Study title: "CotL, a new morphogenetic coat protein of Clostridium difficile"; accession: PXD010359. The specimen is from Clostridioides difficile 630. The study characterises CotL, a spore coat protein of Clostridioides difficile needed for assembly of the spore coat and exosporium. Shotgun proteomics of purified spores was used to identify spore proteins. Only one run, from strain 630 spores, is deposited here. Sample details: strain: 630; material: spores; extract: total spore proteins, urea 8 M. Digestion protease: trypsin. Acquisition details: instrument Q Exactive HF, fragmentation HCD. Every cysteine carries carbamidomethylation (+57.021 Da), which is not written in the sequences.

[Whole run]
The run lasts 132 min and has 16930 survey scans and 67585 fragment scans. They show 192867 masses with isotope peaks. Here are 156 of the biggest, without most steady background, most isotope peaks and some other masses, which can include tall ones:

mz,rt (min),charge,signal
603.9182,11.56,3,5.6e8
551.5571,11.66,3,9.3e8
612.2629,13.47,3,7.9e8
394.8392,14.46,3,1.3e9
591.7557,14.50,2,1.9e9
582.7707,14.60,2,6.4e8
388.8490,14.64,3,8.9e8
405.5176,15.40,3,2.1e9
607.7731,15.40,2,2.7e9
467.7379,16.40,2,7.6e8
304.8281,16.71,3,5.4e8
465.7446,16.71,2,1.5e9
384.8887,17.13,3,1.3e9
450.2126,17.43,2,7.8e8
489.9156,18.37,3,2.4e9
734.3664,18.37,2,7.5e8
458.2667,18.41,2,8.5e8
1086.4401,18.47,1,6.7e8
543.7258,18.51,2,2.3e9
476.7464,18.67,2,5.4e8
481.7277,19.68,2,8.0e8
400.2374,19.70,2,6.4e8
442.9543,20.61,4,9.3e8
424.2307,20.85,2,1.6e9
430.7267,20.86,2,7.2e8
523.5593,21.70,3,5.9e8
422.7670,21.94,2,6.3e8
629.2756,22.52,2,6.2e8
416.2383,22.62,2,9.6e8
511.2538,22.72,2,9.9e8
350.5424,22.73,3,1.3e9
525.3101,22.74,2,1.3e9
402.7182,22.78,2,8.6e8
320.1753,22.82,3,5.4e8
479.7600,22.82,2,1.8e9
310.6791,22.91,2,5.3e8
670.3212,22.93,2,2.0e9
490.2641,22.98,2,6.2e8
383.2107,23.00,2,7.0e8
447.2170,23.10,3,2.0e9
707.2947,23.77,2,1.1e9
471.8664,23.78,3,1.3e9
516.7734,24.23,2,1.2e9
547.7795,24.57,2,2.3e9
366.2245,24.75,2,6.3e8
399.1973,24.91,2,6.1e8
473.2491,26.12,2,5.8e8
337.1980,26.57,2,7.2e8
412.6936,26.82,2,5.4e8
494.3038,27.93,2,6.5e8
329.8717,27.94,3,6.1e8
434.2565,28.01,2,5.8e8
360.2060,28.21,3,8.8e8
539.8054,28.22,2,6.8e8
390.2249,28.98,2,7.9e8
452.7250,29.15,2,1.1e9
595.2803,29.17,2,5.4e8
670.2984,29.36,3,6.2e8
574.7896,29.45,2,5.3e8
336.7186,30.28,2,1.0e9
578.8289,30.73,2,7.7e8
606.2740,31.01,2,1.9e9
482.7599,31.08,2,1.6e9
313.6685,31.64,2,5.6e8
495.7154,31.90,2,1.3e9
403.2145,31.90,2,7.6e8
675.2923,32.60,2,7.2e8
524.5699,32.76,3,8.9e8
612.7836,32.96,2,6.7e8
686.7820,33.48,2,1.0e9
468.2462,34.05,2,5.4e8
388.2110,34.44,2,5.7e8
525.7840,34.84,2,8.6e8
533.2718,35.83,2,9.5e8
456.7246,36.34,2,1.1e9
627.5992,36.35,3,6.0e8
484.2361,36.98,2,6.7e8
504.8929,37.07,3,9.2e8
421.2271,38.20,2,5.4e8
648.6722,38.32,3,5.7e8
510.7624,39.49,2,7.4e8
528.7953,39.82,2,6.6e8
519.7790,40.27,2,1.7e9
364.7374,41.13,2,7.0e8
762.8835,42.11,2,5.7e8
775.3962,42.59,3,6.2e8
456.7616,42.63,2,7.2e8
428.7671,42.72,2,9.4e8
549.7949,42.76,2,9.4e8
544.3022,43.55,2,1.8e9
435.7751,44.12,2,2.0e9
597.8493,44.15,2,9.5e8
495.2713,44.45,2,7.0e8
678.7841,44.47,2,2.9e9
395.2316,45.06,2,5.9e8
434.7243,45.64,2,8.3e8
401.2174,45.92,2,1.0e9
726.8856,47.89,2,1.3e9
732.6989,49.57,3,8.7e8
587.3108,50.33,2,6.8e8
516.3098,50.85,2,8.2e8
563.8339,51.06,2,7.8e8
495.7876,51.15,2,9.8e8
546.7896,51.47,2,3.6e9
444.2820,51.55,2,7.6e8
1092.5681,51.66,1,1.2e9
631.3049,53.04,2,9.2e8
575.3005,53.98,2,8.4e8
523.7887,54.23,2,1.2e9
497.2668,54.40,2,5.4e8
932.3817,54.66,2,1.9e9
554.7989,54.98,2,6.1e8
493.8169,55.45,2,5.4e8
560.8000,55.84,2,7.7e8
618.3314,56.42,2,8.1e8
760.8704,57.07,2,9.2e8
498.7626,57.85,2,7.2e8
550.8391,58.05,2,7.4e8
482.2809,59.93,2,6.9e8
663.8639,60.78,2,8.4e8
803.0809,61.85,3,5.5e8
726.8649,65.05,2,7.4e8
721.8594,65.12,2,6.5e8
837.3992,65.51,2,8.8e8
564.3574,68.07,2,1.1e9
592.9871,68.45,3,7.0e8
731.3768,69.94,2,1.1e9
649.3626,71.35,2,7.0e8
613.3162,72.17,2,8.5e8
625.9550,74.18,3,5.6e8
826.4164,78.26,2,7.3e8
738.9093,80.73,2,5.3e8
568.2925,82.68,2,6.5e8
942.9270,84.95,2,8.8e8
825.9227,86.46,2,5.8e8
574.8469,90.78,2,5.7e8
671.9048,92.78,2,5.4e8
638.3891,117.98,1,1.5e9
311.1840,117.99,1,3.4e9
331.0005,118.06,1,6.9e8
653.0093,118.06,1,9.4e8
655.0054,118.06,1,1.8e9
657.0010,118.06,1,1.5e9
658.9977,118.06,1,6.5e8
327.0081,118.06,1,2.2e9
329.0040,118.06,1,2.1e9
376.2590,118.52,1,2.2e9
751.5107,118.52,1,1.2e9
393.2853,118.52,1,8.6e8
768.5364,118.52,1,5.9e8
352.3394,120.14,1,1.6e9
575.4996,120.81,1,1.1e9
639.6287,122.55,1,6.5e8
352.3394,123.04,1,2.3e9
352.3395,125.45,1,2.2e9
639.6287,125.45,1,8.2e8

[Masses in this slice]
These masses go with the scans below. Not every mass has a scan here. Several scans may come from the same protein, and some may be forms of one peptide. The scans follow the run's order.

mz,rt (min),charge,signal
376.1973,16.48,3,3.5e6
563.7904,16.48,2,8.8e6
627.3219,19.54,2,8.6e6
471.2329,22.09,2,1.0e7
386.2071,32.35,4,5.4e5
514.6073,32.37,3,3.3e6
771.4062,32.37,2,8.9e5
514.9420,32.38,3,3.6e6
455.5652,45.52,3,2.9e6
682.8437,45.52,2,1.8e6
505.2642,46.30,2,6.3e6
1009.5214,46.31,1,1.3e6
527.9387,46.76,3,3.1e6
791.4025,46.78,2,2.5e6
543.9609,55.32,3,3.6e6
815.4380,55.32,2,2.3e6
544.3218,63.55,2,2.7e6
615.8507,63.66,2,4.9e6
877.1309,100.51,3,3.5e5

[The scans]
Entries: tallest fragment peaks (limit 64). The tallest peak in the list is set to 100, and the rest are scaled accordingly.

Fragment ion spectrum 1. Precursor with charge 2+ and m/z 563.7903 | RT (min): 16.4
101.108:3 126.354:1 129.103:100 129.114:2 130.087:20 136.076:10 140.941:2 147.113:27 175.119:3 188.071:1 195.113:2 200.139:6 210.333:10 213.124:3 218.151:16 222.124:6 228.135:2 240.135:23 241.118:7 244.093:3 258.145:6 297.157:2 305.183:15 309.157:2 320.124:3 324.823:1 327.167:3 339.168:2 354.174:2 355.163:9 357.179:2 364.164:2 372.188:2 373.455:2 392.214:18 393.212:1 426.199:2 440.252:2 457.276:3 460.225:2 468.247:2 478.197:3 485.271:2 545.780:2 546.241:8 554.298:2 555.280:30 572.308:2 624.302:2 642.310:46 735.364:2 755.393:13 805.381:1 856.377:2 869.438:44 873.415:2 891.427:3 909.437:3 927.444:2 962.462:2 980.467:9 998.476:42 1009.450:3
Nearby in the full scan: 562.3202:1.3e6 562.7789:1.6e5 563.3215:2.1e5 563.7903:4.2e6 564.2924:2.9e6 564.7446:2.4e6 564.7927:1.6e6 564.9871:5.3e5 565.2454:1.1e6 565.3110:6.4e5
Marked peaks:
129.103 y1-H2O+
642.310 y6+
869.438 y8+
998.476 y9+
555.280 y5+
147.113 y1+
240.135 b2-H2O+
130.087 y1-NH3+
392.214 y4+
218.151 y2+
305.183 y3+
755.393 y7+
136.076 immonium Y
980.467 b9+
355.163 b3-NH3+
241.118 b2-NH3+
258.145 b2+
200.139 y2-H2O+
457.276 a4+
244.093 int(EN)
101.108 a1+
909.437 b8+
891.427 b8-H2O+
468.247 b4-NH3+
228.135 int(NI)
624.302 y6-H2O+
485.271 b4+
339.168 int(ENI-H2O)
372.188 b3+
572.308 b5+
735.364 b6+
962.462 b9-H2O+
354.174 b3-H2O+
357.179 int(ENI)
554.298 b5-H2O+
805.381 b7-NH3+
Top candidate: KENISYSSAK
Estimated probability: 0.99

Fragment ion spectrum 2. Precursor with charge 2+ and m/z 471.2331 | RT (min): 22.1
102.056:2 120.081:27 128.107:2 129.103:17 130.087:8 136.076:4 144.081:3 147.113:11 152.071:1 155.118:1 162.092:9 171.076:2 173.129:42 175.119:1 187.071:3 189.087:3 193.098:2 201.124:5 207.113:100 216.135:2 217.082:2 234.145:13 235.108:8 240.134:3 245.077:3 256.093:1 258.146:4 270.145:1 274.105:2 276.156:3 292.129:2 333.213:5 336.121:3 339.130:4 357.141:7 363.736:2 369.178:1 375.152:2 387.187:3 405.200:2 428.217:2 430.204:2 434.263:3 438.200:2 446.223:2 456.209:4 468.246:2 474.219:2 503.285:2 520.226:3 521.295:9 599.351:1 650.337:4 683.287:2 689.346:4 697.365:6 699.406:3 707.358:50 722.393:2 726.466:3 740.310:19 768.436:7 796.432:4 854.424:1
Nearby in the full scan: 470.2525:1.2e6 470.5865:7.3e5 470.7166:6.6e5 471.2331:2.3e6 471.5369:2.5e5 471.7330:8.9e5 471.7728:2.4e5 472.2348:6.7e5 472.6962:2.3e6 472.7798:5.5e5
Marked peaks:
207.113 a2+
707.358 y7+
120.081 immonium F
129.103 y1-H2O+
234.145 y2+
147.113 y1+
521.295 y5+
235.108 b2+
130.087 y1-NH3+
333.213 y3+
650.337 y6+
689.346 y7-H2O+
187.071 int(GE)
189.087 int(ST)
434.263 y4+
102.056 immonium E
217.082 int(ES)
375.152 int(GEST)
216.135 y2-H2O+
292.129 b3+
503.285 y5-H2O+
171.076 int(ST-H2O)
274.105 int(GES)
854.424 y8+
256.093 int(GES-H2O)
Top candidate: SFGESTVSK
Estimated probability: 0.99
Probably co-isolated: SLGYDEEK (2+), giving b2+ 201.124, b3+ 258.146, y2+ 276.156, y3+ 405.200, y4+ 520.226, y5+ 683.287, y6+ 740.310

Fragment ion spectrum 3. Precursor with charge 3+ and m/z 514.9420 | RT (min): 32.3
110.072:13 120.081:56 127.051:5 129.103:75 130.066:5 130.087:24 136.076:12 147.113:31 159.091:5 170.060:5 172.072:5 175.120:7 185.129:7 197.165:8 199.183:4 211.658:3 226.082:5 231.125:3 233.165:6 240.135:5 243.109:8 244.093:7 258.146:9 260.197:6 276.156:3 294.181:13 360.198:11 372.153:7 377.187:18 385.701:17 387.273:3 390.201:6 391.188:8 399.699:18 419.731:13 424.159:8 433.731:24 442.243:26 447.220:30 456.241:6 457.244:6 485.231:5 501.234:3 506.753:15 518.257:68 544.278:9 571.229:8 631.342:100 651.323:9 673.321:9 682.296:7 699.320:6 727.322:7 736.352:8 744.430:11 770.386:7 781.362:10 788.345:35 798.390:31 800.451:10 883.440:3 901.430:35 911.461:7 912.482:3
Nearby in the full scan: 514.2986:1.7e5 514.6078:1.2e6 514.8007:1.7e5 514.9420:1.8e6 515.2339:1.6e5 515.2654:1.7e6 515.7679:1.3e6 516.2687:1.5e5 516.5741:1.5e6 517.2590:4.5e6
Marked peaks:
631.342 y6+
129.103 y1-H2O+
518.257 y5+
120.081 immonium F
147.113 y1+
798.390 b7+
447.220 y4+
130.087 y1-NH3+
399.699 b7++
110.072 immonium H
744.430 y7+
781.362 b7-NH3+
258.146 y2-H2O+
651.323 b6+
391.188 b7-NH3++
424.159 int(HN(+0.98)GN)
243.109 int(AGN)
185.129 int(LA)
372.153 int(AGNE)
244.093 int(NE)
390.201 y3+
456.241 b8++
172.072 int(GN)
226.082 int(NE-H2O)
130.066 y2-NH3++
276.156 y2+
501.234 y5-NH3+
Top candidate: VKHN(+0.98)GNFILAGNEK via the M+1 peak
Estimated probability: 0.80
Next best: VKHNGN(+0.98)FILAGNEK via the M+1 peak, probability 0.05

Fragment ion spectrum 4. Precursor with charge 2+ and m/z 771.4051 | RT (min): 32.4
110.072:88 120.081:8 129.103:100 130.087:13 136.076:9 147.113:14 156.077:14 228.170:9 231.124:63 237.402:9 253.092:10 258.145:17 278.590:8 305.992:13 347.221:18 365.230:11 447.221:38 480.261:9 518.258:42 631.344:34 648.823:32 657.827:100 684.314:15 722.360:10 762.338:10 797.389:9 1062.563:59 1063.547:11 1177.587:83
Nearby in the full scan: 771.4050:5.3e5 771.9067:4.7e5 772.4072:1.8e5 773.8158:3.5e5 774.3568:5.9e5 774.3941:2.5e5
Marked peaks:
129.103 y1-H2O+
657.827 y12++
110.072 immonium H
1177.587 y11+
1062.563 y10+
518.258 y5+
447.221 y4+
631.344 y6+
648.823 y12-H2O++
347.221 b3-H2O+
258.145 y2-H2O+
147.113 y1+
130.087 y1-NH3+
365.230 b3+
253.092 int(HN(+0.98))
480.261 b4+
228.170 b2+
120.081 immonium F
Top candidate: VKHN(+0.98)GNFILAGNEK
Estimated probability: 0.98

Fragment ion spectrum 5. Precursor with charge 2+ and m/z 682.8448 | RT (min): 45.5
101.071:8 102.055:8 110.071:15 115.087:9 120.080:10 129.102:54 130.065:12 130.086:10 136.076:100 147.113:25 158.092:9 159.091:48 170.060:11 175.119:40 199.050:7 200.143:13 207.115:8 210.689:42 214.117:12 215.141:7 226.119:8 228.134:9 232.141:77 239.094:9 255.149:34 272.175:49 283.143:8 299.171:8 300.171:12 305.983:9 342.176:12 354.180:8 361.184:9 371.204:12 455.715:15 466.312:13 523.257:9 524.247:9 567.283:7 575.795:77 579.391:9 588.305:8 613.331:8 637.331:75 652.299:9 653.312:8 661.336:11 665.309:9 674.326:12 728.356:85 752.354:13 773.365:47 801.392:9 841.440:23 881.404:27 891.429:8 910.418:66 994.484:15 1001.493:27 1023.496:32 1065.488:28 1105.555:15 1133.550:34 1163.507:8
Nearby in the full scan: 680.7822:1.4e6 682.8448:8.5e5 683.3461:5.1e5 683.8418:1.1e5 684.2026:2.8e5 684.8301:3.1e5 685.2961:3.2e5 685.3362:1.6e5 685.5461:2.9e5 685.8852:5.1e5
Marked peaks:
136.076 immonium Y
728.356 b6+
575.795 y9++
232.141 y2+
637.331 y5+
175.119 y1+
1133.550 b9+
881.404 y7+
841.440 b7+
994.484 y8+
1105.555 a9+
752.354 y6+
371.204 b3+
674.326 precursor-NH3++
361.184 y3+
158.092 y1-NH3+
524.247 y4+
102.055 immonium E
613.331 b5+
354.180 b3-NH3+
567.283 b9++
Top candidate: VDRLEDLYEGR
Estimated probability: 0.99

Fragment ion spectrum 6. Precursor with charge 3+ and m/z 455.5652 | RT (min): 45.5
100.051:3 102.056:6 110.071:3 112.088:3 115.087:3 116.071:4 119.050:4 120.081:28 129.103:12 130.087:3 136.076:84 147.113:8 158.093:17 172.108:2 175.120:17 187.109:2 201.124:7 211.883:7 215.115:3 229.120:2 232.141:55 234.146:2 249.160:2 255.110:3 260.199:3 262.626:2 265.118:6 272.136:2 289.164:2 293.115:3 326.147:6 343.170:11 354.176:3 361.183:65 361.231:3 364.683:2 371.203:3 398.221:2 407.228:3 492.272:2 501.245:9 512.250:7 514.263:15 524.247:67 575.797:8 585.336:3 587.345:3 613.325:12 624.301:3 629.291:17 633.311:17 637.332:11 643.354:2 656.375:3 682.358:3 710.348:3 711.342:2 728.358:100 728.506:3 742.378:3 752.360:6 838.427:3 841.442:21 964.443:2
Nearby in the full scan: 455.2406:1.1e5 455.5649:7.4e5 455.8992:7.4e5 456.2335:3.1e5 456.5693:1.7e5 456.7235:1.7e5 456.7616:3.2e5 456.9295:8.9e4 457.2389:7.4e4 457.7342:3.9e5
The same neutral mass as scan 5, in a different charge state and at about the same time. Shared peaks include scan 5's b7+, y1+, y2+, y3+, y4+, y5+, y6+ and y9++.
Marked peaks:
728.358 b6+
136.076 immonium Y
524.247 y4+
361.183 y3+
232.141 y2+
841.442 b7+
175.120 y1+
158.093 y1-NH3+
633.311 y10++
514.263 int(DRLE)
613.325 b5+
637.332 y5+
343.170 y3-H2O+
575.797 y9++
201.124 int(DL-CO)
265.118 int(YE-CO)
102.056 immonium E
752.360 y6+
371.203 b3+
293.115 int(YE)
624.301 y10-H2O++
112.088 immonium R-NH3
585.336 a5+
215.115 y2-NH3+
354.176 b3-NH3+
710.348 b6-H2O+
229.120 int(DL)
364.683 b6++
272.136 int(DR)
187.109 a2+
262.626 y4++
Top candidate: VDRLEDLYEGR
Estimated probability: 0.99

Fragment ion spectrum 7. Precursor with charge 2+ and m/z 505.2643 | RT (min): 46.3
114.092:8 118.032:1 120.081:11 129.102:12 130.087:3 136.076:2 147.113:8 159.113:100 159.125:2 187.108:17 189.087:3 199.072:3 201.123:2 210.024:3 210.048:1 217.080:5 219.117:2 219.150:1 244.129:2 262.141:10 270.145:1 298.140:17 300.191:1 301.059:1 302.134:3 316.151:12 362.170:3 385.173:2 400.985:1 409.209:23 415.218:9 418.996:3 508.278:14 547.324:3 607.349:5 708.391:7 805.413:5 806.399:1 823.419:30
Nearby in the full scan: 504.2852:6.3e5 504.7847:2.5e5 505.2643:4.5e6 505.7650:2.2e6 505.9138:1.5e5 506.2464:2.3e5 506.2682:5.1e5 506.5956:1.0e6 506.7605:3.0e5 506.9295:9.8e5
Marked peaks:
159.113 a2+
823.419 y7+
409.209 y3+
187.108 b2+
298.140 int(VDT-H2O)
508.278 y4+
129.102 y1-H2O+
316.151 int(VDT)
120.081 immonium F
262.141 y2+
415.218 int(VDTV)
147.113 y1+
708.391 y6+
607.349 y5+
217.080 int(DT)
805.413 y7-H2O+
130.087 y1-NH3+
362.170 int(VFD)
302.134 b3+
199.072 int(DT-H2O)
189.087 int(DT-CO)
385.173 b4-H2O+
201.123 int(TV)
244.129 y2-H2O+
300.191 int(TVV)
806.399 y7-NH3+
Top candidate: SVDTVVFDK
Estimated probability: 0.99

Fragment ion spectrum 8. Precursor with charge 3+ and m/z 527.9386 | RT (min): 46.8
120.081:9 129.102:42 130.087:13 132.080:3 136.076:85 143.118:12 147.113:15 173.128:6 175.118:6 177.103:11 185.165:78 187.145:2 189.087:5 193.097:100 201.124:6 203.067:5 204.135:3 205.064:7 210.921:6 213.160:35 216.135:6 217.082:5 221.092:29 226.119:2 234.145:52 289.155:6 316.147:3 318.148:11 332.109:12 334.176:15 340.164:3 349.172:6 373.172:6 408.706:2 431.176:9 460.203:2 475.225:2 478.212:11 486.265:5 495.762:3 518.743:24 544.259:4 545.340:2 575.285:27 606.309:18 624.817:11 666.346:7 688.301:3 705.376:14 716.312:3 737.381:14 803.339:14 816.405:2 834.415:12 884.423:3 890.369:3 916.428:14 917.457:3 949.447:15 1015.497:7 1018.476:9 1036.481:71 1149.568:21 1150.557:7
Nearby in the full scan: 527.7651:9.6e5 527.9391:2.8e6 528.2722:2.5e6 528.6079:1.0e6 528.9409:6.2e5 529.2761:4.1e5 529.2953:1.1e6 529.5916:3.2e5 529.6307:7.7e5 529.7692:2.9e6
Marked peaks:
193.097 a2+
136.076 immonium Y
185.165 int(IV-CO)
1036.481 y9+
234.145 y2+
129.102 y1-H2O+
213.160 int(IV)
221.092 b2+
575.285 y10++
518.743 y9++
1149.568 y10+
606.309 y5+
949.447 y8+
334.176 b3+
147.113 y1+
705.376 y6+
130.087 y1-NH3+
834.415 y7+
332.109 int(SDE)
478.212 y4+
624.817 y11++
1018.476 y9-H2O+
431.176 int(SDEV)
349.172 y3+
201.124 int(IS)
173.128 int(IS-CO)
373.172 int(KED)
216.135 y2-H2O+
203.067 int(SD)
460.203 y4-H2O+
816.405 y7-H2O+
475.225 y8++
408.706 y7-H2O++
Top candidate: GYIVISDEVKEDSK
Estimated probability: 0.99

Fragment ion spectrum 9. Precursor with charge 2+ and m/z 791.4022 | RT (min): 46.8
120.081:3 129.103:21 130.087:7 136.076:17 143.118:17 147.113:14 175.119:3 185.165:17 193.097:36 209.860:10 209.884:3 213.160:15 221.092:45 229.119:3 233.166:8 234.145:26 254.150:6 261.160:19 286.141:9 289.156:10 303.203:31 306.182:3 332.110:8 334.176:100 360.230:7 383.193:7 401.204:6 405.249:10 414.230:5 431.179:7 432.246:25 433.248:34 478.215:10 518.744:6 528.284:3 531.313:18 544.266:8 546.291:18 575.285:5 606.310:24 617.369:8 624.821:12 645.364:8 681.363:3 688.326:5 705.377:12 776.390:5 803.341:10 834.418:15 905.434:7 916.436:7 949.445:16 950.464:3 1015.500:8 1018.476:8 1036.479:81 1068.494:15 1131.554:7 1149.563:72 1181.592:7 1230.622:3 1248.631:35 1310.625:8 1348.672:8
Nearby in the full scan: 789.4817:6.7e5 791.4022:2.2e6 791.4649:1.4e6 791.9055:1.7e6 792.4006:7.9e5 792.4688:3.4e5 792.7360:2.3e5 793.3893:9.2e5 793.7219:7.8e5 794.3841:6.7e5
The same neutral mass as scan 8, at another charge and at about the same time. Shared peaks include scan 8's y6+, y7+, y8+, y9+, y9++, y10+, y10++ and y11++.
Marked peaks:
334.176 b3+
1036.479 y9+
1149.563 y10+
221.092 b2+
193.097 a2+
1248.631 y11+
433.248 b4+
234.145 y2+
606.310 y5+
129.103 y1-H2O+
185.165 int(IV-CO)
136.076 immonium Y
949.445 y8+
213.160 int(IV)
834.418 y7+
147.113 y1+
624.821 y11++
705.377 y6+
478.215 y4+
405.249 a4+
1348.672 b12+
1018.476 y9-H2O+
332.110 int(SDE)
130.087 y1-NH3+
1131.554 y10-H2O+
431.179 int(SDEV)
518.744 y9++
575.285 y10++
1230.622 y11-H2O+
229.119 int(EV)
681.363 y12++
306.182 a3+
Top candidate: GYIVISDEVKEDSK
Estimated probability: 0.99

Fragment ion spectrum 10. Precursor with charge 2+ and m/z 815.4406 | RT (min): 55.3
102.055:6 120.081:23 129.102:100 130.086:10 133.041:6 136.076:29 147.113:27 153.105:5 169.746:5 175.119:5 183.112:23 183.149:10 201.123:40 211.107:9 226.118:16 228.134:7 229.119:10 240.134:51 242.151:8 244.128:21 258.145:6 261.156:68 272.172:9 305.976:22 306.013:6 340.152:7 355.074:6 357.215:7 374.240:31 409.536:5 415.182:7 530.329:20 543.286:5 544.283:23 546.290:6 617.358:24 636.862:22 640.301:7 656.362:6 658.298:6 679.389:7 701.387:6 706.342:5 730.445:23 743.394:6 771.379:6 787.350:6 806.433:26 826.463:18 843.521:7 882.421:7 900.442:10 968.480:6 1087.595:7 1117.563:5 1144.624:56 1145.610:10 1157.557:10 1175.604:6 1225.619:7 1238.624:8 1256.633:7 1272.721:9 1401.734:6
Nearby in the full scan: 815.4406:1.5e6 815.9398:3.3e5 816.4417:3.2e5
Marked peaks:
129.102 y1-H2O+
261.156 y2+
1144.624 y11+
240.134 int(EK-H2O)
201.123 a2+
374.240 y3+
147.113 y1+
806.433 precursor-H2O++
617.358 y6+
730.445 y7+
636.862 y12++
244.128 y2-NH3+
530.329 y5+
229.119 b2+
1157.557 b11+
130.086 y1-NH3+
900.442 b8+
1272.721 y12+
211.107 b2-H2O+
1238.624 b12-H2O+
357.215 y3-NH3+
1256.633 b12+
882.421 b8-H2O+
228.134 int(IN)
415.182 int(GDEI)
640.301 b6-H2O+
1087.595 y10+
843.521 y8+
340.152 b3-H2O+
701.387 y13++
1401.734 y13+
102.055 a1+
258.145 int(EK)
787.350 b7+
658.298 b6+
543.286 b5+
Top candidate: EVEKGDEILSGVINK
Estimated probability: 0.99

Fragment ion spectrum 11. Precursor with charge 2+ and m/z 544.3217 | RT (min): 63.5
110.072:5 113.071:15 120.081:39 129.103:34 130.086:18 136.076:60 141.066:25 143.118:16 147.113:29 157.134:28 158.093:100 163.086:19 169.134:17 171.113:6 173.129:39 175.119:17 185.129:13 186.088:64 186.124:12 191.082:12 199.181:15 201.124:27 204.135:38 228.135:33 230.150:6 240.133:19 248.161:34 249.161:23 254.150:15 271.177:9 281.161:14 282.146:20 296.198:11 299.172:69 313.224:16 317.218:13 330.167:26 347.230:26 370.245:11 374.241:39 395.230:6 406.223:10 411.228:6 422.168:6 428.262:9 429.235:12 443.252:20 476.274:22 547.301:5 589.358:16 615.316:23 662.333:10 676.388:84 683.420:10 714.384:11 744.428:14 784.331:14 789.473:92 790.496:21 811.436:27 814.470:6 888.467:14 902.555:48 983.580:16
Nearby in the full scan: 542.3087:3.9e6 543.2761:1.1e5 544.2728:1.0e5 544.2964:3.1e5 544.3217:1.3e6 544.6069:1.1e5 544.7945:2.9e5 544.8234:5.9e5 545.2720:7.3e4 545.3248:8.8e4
Marked peaks:
158.093 a2+
789.473 y7+
676.388 y6+
299.172 b3+
186.088 b2+
902.555 y8+
173.129 int(LS-CO)
248.161 y2+
129.103 y1-H2O+
147.113 y1+
157.134 int(AL-CO)
201.124 int(LS)
347.230 y3+
330.167 int(SIE)
476.274 y4+
443.252 int(LSIE)
282.146 b3-NH3+
130.086 y1-NH3+
589.358 y5+
281.161 b3-H2O+
185.129 int(AL)
429.235 int(SIEV)
271.177 a3+
395.230 b4-NH3+
230.150 y2-H2O+
Top candidate: NALLSIEVTK
Estimated probability: 0.99

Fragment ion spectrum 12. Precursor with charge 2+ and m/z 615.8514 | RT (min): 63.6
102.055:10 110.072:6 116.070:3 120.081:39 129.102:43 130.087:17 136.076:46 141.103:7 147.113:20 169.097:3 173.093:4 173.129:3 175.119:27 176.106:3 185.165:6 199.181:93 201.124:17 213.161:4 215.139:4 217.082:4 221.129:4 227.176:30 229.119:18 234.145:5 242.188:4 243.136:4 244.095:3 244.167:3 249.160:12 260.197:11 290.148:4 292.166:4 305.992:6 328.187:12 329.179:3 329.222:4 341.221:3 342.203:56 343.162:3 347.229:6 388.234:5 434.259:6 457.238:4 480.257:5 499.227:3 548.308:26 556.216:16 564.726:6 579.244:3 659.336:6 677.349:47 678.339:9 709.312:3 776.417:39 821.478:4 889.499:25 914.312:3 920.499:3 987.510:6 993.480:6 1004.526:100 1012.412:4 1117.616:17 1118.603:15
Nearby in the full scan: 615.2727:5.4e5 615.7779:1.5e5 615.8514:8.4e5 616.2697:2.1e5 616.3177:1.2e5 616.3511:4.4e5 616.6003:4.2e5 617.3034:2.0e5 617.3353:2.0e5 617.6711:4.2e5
Marked peaks:
1004.526 y9+
199.181 a2+
342.203 b3+
677.349 y6+
129.102 y1-H2O+
776.417 y7+
227.176 b2+
548.308 y5+
889.499 y8+
147.113 y1+
229.119 int(LD)
130.087 y1-NH3+
201.124 int(SI)
1117.616 y10+
328.187 int(DLV)
260.197 y2+
102.055 immonium E
434.259 y4+
659.336 y6-H2O+
987.510 y9-NH3+
185.165 int(LV-CO)
347.229 y3+
242.188 y2-H2O+
213.161 int(LV)
329.222 y3-H2O+
343.162 int(VEN)
173.129 int(SI-CO)
244.095 int(EN)
Top candidate: ILDLVENSSIK
Estimated probability: 0.99

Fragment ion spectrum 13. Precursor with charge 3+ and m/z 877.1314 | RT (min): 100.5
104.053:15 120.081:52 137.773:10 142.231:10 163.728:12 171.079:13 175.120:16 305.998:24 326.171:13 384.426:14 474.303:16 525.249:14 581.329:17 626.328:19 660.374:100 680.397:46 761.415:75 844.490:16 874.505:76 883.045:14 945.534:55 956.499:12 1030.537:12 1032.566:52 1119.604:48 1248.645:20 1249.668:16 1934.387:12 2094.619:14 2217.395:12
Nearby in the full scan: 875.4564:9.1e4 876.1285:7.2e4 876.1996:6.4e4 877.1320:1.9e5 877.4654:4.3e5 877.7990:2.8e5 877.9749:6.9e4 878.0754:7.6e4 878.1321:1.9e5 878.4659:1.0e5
Marked peaks:
660.374 y6+
874.505 y8+
761.415 y7+
945.534 y9+
1032.566 y10+
1119.604 b12-H2O+
680.397 b7+
1248.645 y12+
581.329 b6+
175.120 y1+
474.303 y4+
104.053 immonium M
326.171 int(PLD)
Top candidate: VPLDGVVVDGVSMLDTSALTGESVLR
Estimated probability: 0.90

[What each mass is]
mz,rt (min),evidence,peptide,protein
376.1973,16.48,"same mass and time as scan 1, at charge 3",KENISYSSAK,K/Mg/Cd/Cu/Zn/Na/Ca/Na/H-transporting P-type ATPase (Q18D50)
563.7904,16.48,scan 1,KENISYSSAK,K/Mg/Cd/Cu/Zn/Na/Ca/Na/H-transporting P-type ATPase (Q18D50)
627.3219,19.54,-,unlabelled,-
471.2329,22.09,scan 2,SFGESTVSK,K/Mg/Cd/Cu/Zn/Na/Ca/Na/H-transporting P-type ATPase (Q18D50)
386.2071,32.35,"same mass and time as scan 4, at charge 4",VKHN(+0.98)GNFILAGNEK,K/Mg/Cd/Cu/Zn/Na/Ca/Na/H-transporting P-type ATPase (Q18D50)
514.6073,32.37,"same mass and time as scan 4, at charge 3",VKHN(+0.98)GNFILAGNEK,K/Mg/Cd/Cu/Zn/Na/Ca/Na/H-transporting P-type ATPase (Q18D50)
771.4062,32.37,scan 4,VKHN(+0.98)GNFILAGNEK,K/Mg/Cd/Cu/Zn/Na/Ca/Na/H-transporting P-type ATPase (Q18D50)
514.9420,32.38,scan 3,VKHN(+0.98)GNFILAGNEK via the M+1 peak (uncertain),K/Mg/Cd/Cu/Zn/Na/Ca/Na/H-transporting P-type ATPase (Q18D50)
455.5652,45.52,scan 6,VDRLEDLYEGR,K/Mg/Cd/Cu/Zn/Na/Ca/Na/H-transporting P-type ATPase (Q18D50)
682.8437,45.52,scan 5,VDRLEDLYEGR,K/Mg/Cd/Cu/Zn/Na/Ca/Na/H-transporting P-type ATPase (Q18D50)
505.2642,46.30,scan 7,SVDTVVFDK,K/Mg/Cd/Cu/Zn/Na/Ca/Na/H-transporting P-type ATPase (Q18D50)
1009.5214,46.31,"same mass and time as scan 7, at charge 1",SVDTVVFDK,K/Mg/Cd/Cu/Zn/Na/Ca/Na/H-transporting P-type ATPase (Q18D50)
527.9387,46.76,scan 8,GYIVISDEVKEDSK,K/Mg/Cd/Cu/Zn/Na/Ca/Na/H-transporting P-type ATPase (Q18D50)
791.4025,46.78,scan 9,GYIVISDEVKEDSK,K/Mg/Cd/Cu/Zn/Na/Ca/Na/H-transporting P-type ATPase (Q18D50)
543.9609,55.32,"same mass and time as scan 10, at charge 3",EVEKGDEILSGVINK,K/Mg/Cd/Cu/Zn/Na/Ca/Na/H-transporting P-type ATPase (Q18D50)
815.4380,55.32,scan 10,EVEKGDEILSGVINK,K/Mg/Cd/Cu/Zn/Na/Ca/Na/H-transporting P-type ATPase (Q18D50)
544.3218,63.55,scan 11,NALLSIEVTK,K/Mg/Cd/Cu/Zn/Na/Ca/Na/H-transporting P-type ATPase (Q18D50)
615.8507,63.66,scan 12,ILDLVENSSIK,K/Mg/Cd/Cu/Zn/Na/Ca/Na/H-transporting P-type ATPase (Q18D50)
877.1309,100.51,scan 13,VPLDGVVVDGVSMLDTSALTGESVLR,K/Mg/Cd/Cu/Zn/Na/Ca/Na/H-transporting P-type ATPase (Q18D50)

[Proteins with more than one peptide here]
- Scans 1, 2, 3, 4, 5, 6, 7, 8, 9, 10, 11, 12 and 13: 10 peptides of K/Mg/Cd/Cu/Zn/Na/Ca/Na/H-transporting P-type ATPase (CD630_03130, Q18D50). These scans cover residues 331-401, 492-500, 569-582, 586-595, 611-624 and 671-681 of its 795 residues.